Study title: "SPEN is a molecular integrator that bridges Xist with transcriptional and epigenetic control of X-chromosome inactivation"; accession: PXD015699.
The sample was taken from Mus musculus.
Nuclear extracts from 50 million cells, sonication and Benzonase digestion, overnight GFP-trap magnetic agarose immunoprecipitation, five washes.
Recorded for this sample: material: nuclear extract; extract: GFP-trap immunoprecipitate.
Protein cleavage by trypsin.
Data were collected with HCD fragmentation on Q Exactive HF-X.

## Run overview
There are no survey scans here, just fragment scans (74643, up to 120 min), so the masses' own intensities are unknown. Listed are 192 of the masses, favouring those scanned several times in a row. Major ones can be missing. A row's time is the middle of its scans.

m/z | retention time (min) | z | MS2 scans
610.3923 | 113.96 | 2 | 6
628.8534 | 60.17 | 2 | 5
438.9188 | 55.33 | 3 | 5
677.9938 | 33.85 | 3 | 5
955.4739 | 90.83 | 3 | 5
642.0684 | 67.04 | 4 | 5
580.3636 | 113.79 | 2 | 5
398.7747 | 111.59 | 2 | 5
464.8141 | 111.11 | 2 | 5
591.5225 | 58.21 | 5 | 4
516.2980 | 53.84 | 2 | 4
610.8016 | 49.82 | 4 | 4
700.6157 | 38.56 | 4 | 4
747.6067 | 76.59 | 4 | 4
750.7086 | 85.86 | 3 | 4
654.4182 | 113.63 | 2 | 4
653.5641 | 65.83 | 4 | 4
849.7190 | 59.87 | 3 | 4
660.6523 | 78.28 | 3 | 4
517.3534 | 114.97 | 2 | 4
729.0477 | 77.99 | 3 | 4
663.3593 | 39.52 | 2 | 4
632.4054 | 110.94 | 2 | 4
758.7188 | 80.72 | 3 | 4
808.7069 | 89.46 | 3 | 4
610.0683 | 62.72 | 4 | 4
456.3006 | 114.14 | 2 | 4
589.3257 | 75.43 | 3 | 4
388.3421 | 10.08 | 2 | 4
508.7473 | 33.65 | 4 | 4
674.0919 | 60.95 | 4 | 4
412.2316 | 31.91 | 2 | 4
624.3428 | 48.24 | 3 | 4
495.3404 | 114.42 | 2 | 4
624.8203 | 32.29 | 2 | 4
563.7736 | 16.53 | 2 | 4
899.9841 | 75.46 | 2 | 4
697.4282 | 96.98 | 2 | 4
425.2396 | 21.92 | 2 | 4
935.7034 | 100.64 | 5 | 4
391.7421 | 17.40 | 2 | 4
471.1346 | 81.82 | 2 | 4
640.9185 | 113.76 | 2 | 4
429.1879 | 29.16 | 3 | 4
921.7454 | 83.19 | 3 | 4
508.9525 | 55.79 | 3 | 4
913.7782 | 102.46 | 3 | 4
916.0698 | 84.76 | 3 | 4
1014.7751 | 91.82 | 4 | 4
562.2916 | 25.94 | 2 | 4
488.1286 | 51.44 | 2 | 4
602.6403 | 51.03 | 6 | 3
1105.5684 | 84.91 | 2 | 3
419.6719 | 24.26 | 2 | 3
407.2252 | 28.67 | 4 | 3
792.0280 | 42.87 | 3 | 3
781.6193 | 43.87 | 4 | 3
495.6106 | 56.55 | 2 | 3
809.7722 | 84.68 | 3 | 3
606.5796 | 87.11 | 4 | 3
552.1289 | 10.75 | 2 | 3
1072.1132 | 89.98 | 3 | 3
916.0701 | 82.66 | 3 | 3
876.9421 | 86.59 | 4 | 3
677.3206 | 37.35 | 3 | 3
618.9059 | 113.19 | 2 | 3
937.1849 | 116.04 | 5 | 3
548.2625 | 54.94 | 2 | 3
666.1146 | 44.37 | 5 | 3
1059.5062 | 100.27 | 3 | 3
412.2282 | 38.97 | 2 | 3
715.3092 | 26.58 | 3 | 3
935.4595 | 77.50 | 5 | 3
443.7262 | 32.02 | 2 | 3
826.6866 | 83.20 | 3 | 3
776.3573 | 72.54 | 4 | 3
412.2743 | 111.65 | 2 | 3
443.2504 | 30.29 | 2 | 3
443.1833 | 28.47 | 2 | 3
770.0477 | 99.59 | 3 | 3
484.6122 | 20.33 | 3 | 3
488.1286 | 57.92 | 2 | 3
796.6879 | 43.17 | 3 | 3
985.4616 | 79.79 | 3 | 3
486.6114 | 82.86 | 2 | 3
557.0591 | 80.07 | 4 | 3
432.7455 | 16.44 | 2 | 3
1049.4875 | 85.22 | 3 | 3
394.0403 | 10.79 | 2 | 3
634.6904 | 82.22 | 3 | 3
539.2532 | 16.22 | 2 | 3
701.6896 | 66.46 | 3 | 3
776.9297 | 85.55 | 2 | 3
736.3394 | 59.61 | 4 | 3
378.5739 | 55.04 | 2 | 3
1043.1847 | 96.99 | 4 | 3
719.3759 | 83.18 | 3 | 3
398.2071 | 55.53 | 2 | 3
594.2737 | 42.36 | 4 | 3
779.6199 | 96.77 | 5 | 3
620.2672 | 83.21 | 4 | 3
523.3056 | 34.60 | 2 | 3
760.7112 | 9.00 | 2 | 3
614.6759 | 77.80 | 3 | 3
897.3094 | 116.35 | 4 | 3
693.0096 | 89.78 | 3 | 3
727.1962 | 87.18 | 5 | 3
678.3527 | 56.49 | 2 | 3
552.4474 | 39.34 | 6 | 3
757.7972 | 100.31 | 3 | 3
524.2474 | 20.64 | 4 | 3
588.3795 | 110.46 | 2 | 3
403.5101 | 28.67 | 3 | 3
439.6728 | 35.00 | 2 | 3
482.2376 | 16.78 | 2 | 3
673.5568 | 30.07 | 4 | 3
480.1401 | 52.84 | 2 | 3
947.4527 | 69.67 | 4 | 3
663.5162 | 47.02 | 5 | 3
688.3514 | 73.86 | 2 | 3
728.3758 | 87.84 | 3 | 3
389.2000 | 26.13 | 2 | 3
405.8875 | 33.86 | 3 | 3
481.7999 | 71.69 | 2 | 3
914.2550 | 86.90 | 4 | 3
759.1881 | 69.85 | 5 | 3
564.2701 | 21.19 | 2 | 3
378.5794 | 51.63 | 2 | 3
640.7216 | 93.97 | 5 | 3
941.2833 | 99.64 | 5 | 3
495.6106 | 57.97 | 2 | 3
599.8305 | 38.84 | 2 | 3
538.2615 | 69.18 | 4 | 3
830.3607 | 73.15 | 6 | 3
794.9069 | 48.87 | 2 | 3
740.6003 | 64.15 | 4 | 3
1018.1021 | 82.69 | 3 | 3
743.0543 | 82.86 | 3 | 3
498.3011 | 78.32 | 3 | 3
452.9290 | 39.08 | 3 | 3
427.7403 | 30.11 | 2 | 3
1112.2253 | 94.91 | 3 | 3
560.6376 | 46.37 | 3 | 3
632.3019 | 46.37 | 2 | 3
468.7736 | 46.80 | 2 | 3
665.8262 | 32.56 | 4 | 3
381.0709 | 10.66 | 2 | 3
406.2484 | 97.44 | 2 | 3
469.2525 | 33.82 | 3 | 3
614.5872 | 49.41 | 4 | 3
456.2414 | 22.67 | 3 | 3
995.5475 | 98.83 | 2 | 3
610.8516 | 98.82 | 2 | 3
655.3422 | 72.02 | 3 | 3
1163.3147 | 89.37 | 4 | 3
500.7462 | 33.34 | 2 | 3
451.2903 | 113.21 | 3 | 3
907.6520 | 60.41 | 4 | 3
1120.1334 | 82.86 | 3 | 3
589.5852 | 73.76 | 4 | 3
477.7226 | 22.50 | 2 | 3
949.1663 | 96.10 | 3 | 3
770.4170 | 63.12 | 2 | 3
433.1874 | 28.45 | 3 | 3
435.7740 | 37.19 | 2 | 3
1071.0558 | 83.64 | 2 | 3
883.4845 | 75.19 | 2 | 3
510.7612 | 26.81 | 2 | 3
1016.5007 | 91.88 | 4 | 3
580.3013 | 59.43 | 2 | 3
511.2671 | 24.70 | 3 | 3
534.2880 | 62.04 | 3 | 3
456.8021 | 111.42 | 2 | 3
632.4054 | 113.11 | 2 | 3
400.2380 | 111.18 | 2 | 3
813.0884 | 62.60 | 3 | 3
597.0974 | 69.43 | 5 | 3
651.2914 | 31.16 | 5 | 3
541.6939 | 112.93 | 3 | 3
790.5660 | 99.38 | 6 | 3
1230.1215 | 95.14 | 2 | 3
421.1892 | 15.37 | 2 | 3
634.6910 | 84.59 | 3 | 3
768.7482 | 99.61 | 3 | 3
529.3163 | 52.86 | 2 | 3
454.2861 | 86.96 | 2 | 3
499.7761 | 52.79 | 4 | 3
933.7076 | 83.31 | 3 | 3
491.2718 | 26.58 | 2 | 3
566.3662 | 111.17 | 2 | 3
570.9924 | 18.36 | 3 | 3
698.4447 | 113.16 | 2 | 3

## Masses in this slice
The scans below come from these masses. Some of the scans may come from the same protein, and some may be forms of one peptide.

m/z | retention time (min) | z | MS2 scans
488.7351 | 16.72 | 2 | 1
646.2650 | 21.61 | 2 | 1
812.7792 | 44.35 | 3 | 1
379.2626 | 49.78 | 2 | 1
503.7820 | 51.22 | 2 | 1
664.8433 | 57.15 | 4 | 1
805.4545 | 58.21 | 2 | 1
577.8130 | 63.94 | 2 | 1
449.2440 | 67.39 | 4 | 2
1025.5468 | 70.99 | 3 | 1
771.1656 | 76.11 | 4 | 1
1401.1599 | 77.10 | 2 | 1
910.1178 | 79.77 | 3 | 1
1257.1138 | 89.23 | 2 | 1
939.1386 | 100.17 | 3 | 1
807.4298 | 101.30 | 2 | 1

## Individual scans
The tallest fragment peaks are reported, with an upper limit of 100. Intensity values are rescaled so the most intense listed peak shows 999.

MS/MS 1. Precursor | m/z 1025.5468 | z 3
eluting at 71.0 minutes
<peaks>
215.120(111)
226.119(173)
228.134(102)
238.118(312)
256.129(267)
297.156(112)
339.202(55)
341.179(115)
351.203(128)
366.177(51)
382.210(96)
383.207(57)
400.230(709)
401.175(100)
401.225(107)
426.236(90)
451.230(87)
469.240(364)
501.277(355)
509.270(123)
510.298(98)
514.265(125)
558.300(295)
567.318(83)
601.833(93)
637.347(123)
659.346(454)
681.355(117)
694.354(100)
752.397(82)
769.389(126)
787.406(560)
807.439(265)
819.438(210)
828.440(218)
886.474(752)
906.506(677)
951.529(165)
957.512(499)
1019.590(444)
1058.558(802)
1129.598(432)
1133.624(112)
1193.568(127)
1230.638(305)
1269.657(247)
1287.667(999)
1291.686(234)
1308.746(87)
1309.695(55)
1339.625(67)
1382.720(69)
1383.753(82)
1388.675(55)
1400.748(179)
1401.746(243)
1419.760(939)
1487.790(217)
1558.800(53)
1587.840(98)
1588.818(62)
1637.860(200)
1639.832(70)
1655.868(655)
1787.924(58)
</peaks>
Peptide call: SPGVQPQLVLGGSAQPASLGTATAVQTGTPQR (confidence 0.99)
From: TATA-box binding protein associated factor 4 (Taf4, E9QAP7)
Peak annotations:
400.230,y3 +PQR
501.277,y4 +T
558.300,y5 +G
659.346,y6 +T
787.406,y7 +Q
886.474,y8 +V
957.512,y9 +A
1058.558,y10 +T
1129.598,y11 +A
1230.638,y12 +T
1287.667,y13 +G
1400.748,y14 +L
1487.790,y15 +S
1558.800,y16 +A
1655.868,y17 +P
828.440,y17++
341.179,b4
469.240,b5 +Q
694.354,b7 +PQ
807.439,b8 +L
906.506,b9 +V
1019.590,b10 +L
1133.624,b12 +GG
1291.686,b14 +SA
1419.760,b15 +Q
1587.840,b17 +PA
383.207,y3-NH3
769.389,y7-H2O
1269.657,y13-H2O
1637.860,y17-H2O
819.438,y17-H2O++
451.230,b5-H2O
1401.746,b15-H2O
226.119,internal-QP
228.134,internal-VQ
238.118,internal-PAS-H2O
256.129,internal-PAS
297.156,internal-AQP
339.202,internal-PQL
382.210,internal-PGVQ
426.236,internal-PASLG

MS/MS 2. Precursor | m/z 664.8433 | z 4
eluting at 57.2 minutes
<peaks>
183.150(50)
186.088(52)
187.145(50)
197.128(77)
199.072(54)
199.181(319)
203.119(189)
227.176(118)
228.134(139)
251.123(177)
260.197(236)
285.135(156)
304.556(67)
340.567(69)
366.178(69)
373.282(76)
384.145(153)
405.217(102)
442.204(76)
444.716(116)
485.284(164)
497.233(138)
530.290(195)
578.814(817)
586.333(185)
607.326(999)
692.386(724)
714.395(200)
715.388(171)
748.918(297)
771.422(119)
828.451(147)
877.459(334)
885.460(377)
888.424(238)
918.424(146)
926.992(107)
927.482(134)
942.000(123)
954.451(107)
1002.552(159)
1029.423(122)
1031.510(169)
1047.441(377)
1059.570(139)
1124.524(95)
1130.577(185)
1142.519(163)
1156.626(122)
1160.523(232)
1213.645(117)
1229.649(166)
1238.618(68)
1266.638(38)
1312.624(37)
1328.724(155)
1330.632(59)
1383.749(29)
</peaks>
Peptide call: AVGSSPMGSSEGLLGLGPGPNGHSHLLK (confidence 0.90)
From: Ribonucleoprotein PTB-binding 1 (Raver1, Q9CW46)
Peak annotations:
260.197,y2 +LK
373.282,y3 +L
187.145,y3++
1002.552,y9
1059.570,y10 +G
530.290,y10++
1156.626,y11 +P
578.814,y11++
1213.645,y12 +G
607.326,y12++
405.217,y12+++
1383.749,y14 +GL
692.386,y14++
748.918,y15++ +L
942.000,y19++
228.134,b3 +AVG
1047.441,b12
1160.523,b13 +L
1330.632,b15 +LG
1029.423,b12-H2O
1142.519,b13-H2O
1312.624,b15-H2O
199.181,internal-LL-CO
227.176,internal-LL
366.178,internal-PGPN

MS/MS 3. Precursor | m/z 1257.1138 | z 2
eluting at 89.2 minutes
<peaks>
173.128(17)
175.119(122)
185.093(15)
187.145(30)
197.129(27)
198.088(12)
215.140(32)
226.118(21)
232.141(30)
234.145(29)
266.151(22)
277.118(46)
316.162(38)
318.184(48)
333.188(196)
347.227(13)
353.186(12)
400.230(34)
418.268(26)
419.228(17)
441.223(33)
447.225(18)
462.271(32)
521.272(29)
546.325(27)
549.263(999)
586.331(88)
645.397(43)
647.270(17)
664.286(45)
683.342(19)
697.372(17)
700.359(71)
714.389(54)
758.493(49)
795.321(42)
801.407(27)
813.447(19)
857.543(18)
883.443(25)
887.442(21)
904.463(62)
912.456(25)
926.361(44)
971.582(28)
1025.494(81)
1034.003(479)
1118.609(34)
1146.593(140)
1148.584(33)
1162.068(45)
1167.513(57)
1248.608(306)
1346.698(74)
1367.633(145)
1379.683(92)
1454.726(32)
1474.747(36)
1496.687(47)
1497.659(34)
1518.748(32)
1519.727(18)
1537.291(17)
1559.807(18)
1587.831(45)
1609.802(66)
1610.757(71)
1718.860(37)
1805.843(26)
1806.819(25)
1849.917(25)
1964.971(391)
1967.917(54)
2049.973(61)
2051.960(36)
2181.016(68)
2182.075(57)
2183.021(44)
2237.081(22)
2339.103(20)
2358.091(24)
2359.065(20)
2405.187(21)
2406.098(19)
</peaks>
Peptide call: GIFEPFGRIESIQLMMDSETGR (confidence 0.99)
From: RNA-binding protein 39 (Rbm39, Q8VH51)
Peak annotations:
175.119,y1 +R
232.141,y2 +G
333.188,y3 +T
549.263,y5 +SE
664.286,y6 +D
795.321,y7 +M
926.361,y8 +M
1167.513,y10 +QL
1367.633,y12 +SI
1496.687,y13 +E
883.443,y15++ +RI
1034.003,y18++ +PFG
318.184,b3 +GIF
447.225,b4 +E
904.463,b8
1146.593,b10 +IE
1346.698,b12 +SI
1474.747,b13 +Q
1587.831,b14 +L
1718.860,b15 +M
1849.917,b16 +M
1964.971,b17 +D
2051.960,b18 +S
2181.016,b19 +E
2339.103,b21 +TG
316.162,y3-NH3
647.270,y6-NH3
1805.843,y16-NH3
2049.973,y18-NH3
1025.494,y18-NH3++
887.442,b8-NH3
419.228,a4
1248.608,parent-NH3++
277.118,internal-FE

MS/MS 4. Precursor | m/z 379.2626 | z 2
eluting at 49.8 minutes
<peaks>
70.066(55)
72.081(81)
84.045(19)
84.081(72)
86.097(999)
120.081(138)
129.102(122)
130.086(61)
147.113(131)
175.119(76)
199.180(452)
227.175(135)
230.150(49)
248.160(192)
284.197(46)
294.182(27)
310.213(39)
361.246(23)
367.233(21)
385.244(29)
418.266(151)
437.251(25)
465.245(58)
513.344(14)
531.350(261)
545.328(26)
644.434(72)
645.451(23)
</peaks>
Peptide call: LLIGITK (confidence 0.99)
From: Ubiquitin carboxyl-terminal hydrolase 26 (Usp26, Q99MX1)
Peak annotations:
147.113,y1 +K
248.160,y2 +T
361.246,y3 +I
418.266,y4 +G
531.350,y5 +I
644.434,y6 +L
227.175,b2 +LL
129.102,y1-H2O
130.086,y1-NH3
230.150,y2-H2O
513.344,y5-H2O
199.180,a2
284.197,internal-LIG
385.244,internal-IGIT
84.081,Imm-K-NH3
86.097,Imm-L/I

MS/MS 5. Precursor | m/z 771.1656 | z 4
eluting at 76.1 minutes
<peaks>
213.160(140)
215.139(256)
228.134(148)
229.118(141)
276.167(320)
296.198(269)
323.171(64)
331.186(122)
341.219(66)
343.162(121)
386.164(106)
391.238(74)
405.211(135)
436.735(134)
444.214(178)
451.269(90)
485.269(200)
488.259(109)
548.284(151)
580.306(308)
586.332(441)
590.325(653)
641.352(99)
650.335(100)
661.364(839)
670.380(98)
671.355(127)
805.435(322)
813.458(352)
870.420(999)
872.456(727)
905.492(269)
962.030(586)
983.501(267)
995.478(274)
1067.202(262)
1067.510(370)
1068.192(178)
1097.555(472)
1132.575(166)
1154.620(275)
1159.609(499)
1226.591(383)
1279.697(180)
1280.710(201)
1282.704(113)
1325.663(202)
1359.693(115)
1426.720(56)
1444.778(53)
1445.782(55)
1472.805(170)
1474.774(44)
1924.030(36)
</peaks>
Peptide call: DYRIPLNPYLNLHSLLPSSNLAGKETR (confidence 0.99)
From: Ribonucleoprotein PTB-binding 1 (Raver1, Q9CW46)
Peak annotations:
276.167,y2 +TR
405.211,y3 +E
590.325,y5 +GK
661.364,y6 +A
331.186,y6++
488.259,y9++ +SNL
1159.609,y11 +PS
580.306,y11++
548.284,b4
323.171,b5++ +P
872.456,b7 +LN
436.735,b7++
485.269,b8++ +P
1132.575,b9 +Y
1359.693,b11 +LN
1472.805,b12 +L
805.435,b13++ +H
905.492,b15++ +SL
962.030,b16++ +L
1154.620,b20++
671.355,b11-H2O++
1445.782,b26-NH3++
228.134,internal-LN
341.219,internal-LNL
386.164,internal-PSSN
451.269,internal-LHSL
Probably mixed in: LTVENIGYQMLMK/2 at m/z 770.40, with b2 215.139, y3 391.238, y5 650.335, b6 670.380, y7 870.420, y8 983.501, y9 1097.555, y10 1226.591, y11 1325.663

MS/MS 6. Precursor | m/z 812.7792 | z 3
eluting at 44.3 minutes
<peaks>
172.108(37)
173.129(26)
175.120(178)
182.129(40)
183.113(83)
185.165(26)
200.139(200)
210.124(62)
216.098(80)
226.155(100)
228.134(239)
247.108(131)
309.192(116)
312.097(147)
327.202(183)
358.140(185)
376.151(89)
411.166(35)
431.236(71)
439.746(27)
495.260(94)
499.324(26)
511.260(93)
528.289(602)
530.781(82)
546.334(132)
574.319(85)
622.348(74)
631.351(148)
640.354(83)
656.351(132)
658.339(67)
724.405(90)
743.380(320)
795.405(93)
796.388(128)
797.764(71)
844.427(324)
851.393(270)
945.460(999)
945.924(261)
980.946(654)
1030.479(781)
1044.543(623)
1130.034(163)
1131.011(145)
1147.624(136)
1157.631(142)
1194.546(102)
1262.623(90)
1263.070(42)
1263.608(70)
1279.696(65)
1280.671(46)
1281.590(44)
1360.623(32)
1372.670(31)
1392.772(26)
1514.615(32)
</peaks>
Peptide call: QVVPKPINSTSQIVTTSQPQQR (confidence 0.99)
From: Protein lin-54 homolog (Lin54, Q571G4)
Peak annotations:
175.120,y1 +R
431.236,y3 +QQ
528.289,y4 +P
656.351,y5 +Q
743.380,y6 +S
844.427,y7 +T
1044.543,y9 +VT
1157.631,y10 +I
228.134,b2 +QV
327.202,b3 +V
1279.696,b12
640.354,b12++
1392.772,b13 +I
511.260,y4-NH3
210.124,b2-H2O
309.192,b3-H2O
631.351,b12-H2O++
200.139,a2
216.098,internal-SQ
226.155,internal-PK

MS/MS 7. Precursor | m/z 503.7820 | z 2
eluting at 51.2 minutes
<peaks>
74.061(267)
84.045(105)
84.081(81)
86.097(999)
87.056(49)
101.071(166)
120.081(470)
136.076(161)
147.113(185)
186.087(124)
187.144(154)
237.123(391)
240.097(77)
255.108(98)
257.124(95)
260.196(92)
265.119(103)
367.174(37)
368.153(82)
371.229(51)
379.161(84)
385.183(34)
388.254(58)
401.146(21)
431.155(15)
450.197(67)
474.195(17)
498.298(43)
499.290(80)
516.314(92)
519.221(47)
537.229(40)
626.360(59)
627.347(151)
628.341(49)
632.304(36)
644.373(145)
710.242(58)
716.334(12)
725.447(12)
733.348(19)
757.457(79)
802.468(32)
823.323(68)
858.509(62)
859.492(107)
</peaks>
Peptide call: FGGGSVELLK (confidence 0.25) or YTPKEQLK (confidence 0.15) or another sequence or form (confidence 0.60)
Different peptides fit this precursor.
From: Trifunctional enzyme subunit alpha, mitochondrial (Hadha, Q8BMS1), if the peptide is right
Peak annotations, assuming the first:
147.113,y1 +K
260.196,y2 +L
802.468,y8
859.492,y9 +G
84.045,Imm-E-H2O
84.081,Imm-K-NH3
86.097,Imm-L/I
120.081,Imm-F
Probably mixed in: TYNASITLQQQLK/3 at m/z 503.28, with b2 265.119, b3 379.161, y3 388.254, b4 450.197, y4 516.314, b5 537.229, y5 644.373, y6 757.457, y7 858.509

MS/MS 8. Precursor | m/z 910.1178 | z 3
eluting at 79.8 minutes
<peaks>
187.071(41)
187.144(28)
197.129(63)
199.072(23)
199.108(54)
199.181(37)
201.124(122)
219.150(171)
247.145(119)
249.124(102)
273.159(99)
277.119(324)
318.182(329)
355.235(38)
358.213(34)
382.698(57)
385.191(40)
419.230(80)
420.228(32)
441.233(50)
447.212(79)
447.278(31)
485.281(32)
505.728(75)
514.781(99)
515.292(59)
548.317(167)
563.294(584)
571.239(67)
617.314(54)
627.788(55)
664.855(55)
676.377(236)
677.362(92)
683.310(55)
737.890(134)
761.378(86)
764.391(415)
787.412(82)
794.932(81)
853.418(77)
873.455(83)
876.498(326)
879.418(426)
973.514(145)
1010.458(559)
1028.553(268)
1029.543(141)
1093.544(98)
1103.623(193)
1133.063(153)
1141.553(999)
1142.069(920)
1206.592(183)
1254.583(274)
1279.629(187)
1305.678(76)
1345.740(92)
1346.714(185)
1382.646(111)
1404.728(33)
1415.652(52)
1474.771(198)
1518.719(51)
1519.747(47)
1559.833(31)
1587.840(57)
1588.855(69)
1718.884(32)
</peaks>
Against scan 3, the neutral mass is about 215.12 Da heavier. Shared peaks include that scan's b3, b12, b13, b14 and b15. Moved by the same mass: scan 3's y3 to 548.317 (y5 here), y5 to 764.391 (y7 here), y6 to 879.418 (y8 here), y7 to 1010.458 (y9 here), y10 to 1382.646 (y12 here).
Peptide call: GIFEPFGRIESIQLMMDSETGRSK (confidence 0.99)
From: RNA-binding protein 39 (Rbm39, Q8VH51)
Peak annotations:
548.317,y5
677.362,y6 +E
764.391,y7 +S
382.698,y7++
879.418,y8 +D
1010.458,y9 +M
505.728,y9++
1254.583,y11 +LM
627.788,y11++
1382.646,y12 +Q
1279.629,y22++
853.418,y22+++
318.182,b3 +GIF
617.314,b11++
1346.714,b12 +I
1474.771,b13 +Q
737.890,b13++
1587.840,b14 +L
1718.884,b15 +M
1141.553,b20++
683.310,y12-NH3++
1133.063,y20-NH3++
664.855,b12-H2O++
201.124,internal-SI
249.124,internal-FE-CO
277.119,internal-FE
355.235,internal-IQL
1588.855,b14 isotope

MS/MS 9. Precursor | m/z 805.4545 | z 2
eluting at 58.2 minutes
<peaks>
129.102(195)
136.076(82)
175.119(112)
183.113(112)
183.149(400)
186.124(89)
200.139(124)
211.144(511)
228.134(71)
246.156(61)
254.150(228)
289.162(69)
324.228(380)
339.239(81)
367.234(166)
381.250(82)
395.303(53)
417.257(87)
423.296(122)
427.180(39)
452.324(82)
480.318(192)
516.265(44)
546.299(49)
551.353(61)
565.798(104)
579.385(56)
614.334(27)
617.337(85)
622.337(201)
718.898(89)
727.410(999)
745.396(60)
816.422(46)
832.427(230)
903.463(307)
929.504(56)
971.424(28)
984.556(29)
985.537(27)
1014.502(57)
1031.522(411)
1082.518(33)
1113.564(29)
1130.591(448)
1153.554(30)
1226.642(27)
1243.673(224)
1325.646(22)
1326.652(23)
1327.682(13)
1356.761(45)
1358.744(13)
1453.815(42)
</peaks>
Peptide call: GVPIIVQASQAEKNR (confidence 0.99)
From: RNA-binding protein 39 (Rbm39, Q8VH51)
Peak annotations:
175.119,y1 +R
289.162,y2 +N
417.257,y3 +K
546.299,y4 +E
617.337,y5 +A
745.396,y6 +Q
832.427,y7 +S
903.463,y8 +A
1031.522,y9 +Q
516.265,y9++
1130.591,y10 +V
565.798,y10++
1243.673,y11 +I
622.337,y11++
1356.761,y12 +I
1453.815,y13 +P
727.410,y13++
254.150,b3 +GVP
367.234,b4 +I
480.318,b5 +I
579.385,b6 +V
1014.502,y9-NH3
1113.564,y10-NH3
1226.642,y11-NH3
718.898,y13-NH3++
129.102,a2
339.239,a4
452.324,a5
183.149,internal-PI-CO
200.139,internal-VQ-CO
211.144,internal-PI
228.134,internal-VQ
324.228,internal-PII
423.296,internal-VPII
551.353,internal-PIIVQ

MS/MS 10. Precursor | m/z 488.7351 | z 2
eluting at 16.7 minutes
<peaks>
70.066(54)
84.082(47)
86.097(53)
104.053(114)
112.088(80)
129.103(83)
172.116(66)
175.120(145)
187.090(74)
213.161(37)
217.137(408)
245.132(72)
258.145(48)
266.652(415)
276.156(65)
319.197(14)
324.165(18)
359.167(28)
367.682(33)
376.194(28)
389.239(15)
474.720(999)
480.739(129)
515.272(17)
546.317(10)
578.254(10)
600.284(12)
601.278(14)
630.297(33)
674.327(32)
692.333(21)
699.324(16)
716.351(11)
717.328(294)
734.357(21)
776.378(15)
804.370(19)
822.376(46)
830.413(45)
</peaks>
Peptide call: no reliable match

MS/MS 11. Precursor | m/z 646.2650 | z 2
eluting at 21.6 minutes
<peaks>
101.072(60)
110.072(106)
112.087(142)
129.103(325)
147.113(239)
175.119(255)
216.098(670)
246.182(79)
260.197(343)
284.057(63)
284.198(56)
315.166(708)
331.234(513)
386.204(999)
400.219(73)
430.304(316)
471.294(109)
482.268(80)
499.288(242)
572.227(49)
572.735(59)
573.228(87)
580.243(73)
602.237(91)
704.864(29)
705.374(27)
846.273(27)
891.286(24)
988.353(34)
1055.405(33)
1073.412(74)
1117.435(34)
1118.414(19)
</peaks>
Peptide call: unidentified

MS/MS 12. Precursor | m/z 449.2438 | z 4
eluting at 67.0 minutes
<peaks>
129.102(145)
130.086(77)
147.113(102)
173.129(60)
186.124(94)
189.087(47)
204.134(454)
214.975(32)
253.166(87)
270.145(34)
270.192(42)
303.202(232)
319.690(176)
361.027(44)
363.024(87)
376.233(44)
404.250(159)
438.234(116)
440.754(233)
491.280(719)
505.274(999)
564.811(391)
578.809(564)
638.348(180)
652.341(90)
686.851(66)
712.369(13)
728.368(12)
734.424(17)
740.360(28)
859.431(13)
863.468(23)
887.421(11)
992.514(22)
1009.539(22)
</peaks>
Peptide call: IRPRDLEEFFSTVGK (confidence 0.99)
From: RNA-binding protein 39 (Rbm39, Q8VH51)
Peak annotations:
147.113,y1 +K
204.134,y2 +G
303.202,y3 +V
404.250,y4 +T
491.280,y5 +S
638.348,y6 +F
270.192,b2 +IR
319.690,b5++ +PRD
376.233,b6++ +L
440.754,b7++ +E
1009.539,b8 +E
505.274,b8++
578.809,b9++ +F
652.341,b10++ +F
129.102,y1-H2O
130.086,y1-NH3
186.124,y2-H2O
253.166,b2-NH3
734.424,b6-NH3
863.468,b7-NH3
992.514,b8-NH3
686.851,b11-H2O++
189.087,internal-ST
740.360,internal-PRDLEE

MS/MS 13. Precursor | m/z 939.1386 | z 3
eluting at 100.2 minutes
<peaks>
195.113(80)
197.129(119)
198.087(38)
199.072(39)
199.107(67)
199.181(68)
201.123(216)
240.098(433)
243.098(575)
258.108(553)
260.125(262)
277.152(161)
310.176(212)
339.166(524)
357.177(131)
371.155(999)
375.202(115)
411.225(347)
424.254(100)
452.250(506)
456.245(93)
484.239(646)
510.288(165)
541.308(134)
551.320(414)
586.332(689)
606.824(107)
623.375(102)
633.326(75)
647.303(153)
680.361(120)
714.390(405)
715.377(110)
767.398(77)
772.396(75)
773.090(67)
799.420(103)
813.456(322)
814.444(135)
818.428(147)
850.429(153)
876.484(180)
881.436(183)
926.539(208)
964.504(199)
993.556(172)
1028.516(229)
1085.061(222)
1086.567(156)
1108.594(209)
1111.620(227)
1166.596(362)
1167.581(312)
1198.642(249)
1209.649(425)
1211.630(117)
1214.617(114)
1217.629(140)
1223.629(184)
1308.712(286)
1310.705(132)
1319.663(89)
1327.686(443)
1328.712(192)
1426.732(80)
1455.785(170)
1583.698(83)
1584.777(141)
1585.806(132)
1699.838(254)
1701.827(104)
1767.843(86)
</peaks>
Peptide call: [Acetyl]-AEQLYLENIDEFVTDQNKIVTYK (confidence 0.99)
From: DNA polymerase delta subunit 3 (Pold3, Q9EQ28)
Peak annotations:
310.176,y2 +YK
411.225,y3 +T
510.288,y4 +V
623.375,y5 +I
1108.594,y9
1209.649,y10 +T
1308.712,y11 +V
1455.785,y12 +F
1699.838,y14 +DE
850.429,y14++
1028.516,y17++ +ENI
1085.061,y18++ +L
1166.596,y19++ +Y
243.098,b2 +[Acetyl]-AE
371.155,b3 +Q
484.239,b4 +L
647.303,b5 +Y
424.254,y7-H2O++
1214.617,y20-NH3++
456.245,a4
339.166,internal-LEN-H2O
357.177,internal-LEN

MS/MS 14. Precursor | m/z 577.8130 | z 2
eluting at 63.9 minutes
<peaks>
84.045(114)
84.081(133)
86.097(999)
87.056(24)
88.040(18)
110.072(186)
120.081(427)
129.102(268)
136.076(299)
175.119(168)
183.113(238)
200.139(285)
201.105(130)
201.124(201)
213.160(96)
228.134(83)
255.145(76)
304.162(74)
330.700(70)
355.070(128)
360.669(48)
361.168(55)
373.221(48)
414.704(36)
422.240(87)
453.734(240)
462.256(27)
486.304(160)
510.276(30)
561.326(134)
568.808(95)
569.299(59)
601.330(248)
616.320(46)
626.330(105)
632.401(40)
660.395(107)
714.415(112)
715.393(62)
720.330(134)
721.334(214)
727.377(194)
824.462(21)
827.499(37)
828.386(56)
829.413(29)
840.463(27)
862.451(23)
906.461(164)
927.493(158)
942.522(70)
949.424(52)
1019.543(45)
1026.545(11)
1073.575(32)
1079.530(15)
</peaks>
Peptide call: QVSITGFFQK (confidence 0.99)
From: DNA polymerase delta subunit 3 (Pold3, Q9EQ28)
Peak annotations:
422.240,y3 +FQK
626.330,y5 +GF
727.377,y6 +T
840.463,y7 +I
927.493,y8 +S
228.134,b2 +QV
129.102,y1-H2O
862.451,b8-H2O
200.139,a2
568.808,parent-H2O++
84.045,Imm-Q-NH3
84.081,Imm-K-NH3
86.097,Imm-L/I
120.081,Imm-F

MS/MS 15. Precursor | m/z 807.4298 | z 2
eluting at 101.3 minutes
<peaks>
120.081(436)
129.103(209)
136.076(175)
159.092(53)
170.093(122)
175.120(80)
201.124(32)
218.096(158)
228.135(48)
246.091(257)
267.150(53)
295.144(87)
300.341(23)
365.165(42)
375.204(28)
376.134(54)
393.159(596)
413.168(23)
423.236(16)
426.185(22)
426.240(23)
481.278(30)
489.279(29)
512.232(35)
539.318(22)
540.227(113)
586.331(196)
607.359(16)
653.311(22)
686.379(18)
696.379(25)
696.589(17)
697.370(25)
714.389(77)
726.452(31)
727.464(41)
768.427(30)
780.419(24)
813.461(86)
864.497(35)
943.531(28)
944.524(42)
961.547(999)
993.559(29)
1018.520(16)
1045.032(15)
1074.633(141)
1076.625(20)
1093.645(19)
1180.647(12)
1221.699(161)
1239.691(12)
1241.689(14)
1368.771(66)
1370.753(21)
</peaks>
Peptide call: NMFFIPSGLAIFTR (confidence 0.99)
From: Constitutive coactivator of peroxisome proliferator-activated receptor gamma (Fam120b, Q6RI63)
Peak annotations:
175.120,y1 +R
423.236,y3 +FT
607.359,y5 +AI
864.497,y8 +SGL
961.547,y9 +P
481.278,y9++
1074.633,y10 +I
1221.699,y11 +F
1368.771,y12 +F
246.091,b2 +NM
393.159,b3 +F
540.227,b4 +F
653.311,b5 +I
943.531,y9-H2O
944.524,y9-NH3
376.134,b3-NH3
218.096,a2
365.165,a3
512.232,a4
267.150,internal-FF-CO
295.144,internal-FF
426.185,internal-MFF
539.318,internal-PSGLAI
120.081,Imm-F

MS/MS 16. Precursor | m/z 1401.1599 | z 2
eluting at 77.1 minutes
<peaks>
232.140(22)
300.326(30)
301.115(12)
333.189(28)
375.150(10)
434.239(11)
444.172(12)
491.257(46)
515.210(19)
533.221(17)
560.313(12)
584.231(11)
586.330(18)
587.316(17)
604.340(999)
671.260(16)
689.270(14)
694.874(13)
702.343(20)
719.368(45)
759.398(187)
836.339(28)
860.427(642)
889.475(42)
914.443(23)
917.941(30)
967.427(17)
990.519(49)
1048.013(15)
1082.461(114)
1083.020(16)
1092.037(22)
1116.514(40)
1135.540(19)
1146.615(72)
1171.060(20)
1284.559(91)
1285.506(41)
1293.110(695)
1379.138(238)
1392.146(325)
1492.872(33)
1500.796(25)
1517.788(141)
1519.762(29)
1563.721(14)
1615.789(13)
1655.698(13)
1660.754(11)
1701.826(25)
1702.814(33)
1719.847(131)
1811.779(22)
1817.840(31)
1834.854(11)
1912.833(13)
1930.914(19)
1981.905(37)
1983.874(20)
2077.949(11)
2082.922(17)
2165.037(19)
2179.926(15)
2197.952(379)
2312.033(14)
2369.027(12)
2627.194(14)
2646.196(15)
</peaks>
Peptide call: TDASSASSFLDSDELERTGIDLGTTGR (confidence 0.99)
From: RNA-binding protein 39 (Rbm39, Q8VH51)
Peak annotations:
232.140,y2 +GR
333.189,y3 +T
434.239,y4 +T
491.257,y5 +G
604.340,y6 +L
719.368,y7 +D
889.475,y9 +GI
990.519,y10 +T
1146.615,y11 +R
694.874,y13++ +LE
1517.788,y14 +E
759.398,y14++
1719.847,y16 +SD
860.427,y16++
1834.854,y17 +D
917.941,y17++
1048.013,y19++ +FL
1293.110,y25++
375.150,b4
533.221,b6 +SA
967.427,b10
1082.461,b11 +D
1655.698,b16
1811.779,b17 +R
1912.833,b18 +T
2082.922,b20 +GI
2197.952,b21 +D
2627.194,b26
586.330,y6-H2O
587.316,y6-NH3
702.343,y7-NH3
1615.789,y15-NH3
1701.826,y16-H2O
1702.814,y16-NH3
1817.840,y17-NH3
1930.914,y18-NH3
2165.037,y20-NH3
1083.020,y20-NH3++
444.172,b5-H2O
515.210,b6-H2O
689.270,b8-H2O
836.339,b9-H2O
2179.926,b21-H2O
1392.146,parent-H2O++

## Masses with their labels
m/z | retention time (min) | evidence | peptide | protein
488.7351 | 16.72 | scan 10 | unknown | -
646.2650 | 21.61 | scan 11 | unknown | -
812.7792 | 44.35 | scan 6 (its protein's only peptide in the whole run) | QVVPKPINSTSQIVTTSQPQQR | Lin54 (rests on one peptide)
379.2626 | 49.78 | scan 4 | LLIGITK | Usp26
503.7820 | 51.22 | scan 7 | FGGGSVELLK (only a guess) | Hadha, if the peptide is right
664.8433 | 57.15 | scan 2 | AVGSSPMGSSEGLLGLGPGPNGHSHLLK | Raver1
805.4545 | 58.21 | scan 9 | GVPIIVQASQAEKNR | Rbm39
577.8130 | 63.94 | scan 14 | QVSITGFFQK | Pold3
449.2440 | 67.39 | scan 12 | IRPRDLEEFFSTVGK | Rbm39
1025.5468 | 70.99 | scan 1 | SPGVQPQLVLGGSAQPASLGTATAVQTGTPQR | Taf4
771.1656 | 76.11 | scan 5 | DYRIPLNPYLNLHSLLPSSNLAGKETR | Raver1
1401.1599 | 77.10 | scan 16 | TDASSASSFLDSDELERTGIDLGTTGR | Rbm39
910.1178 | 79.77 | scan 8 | GIFEPFGRIESIQLMMDSETGRSK | Rbm39
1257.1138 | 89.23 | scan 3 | GIFEPFGRIESIQLMMDSETGR | Rbm39
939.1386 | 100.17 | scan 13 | [Acetyl]-AEQLYLENIDEFVTDQNKIVTYK | Pold3
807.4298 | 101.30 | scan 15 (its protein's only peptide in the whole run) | NMFFIPSGLAIFTR | Fam120b (rests on one peptide)

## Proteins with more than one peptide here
- Scans 2 and 5: 2 peptides of Ribonucleoprotein PTB-binding 1 (Raver1, Q9CW46). These scans cover residues 507-533 and 673-700 of its 748 residues.
- Scans 3, 8, 9, 12 and 16: 5 peptides of RNA-binding protein 39 (Rbm39, Q8VH51). These scans cover residues 164-178, 220-234, 268-291 and 330-356 of its 530 residues.
- Scans 13 and 14: 2 peptides of DNA polymerase delta subunit 3 (Pold3, Q9EQ28). These scans cover residues 2-24 and 452-461 of its 462 residues.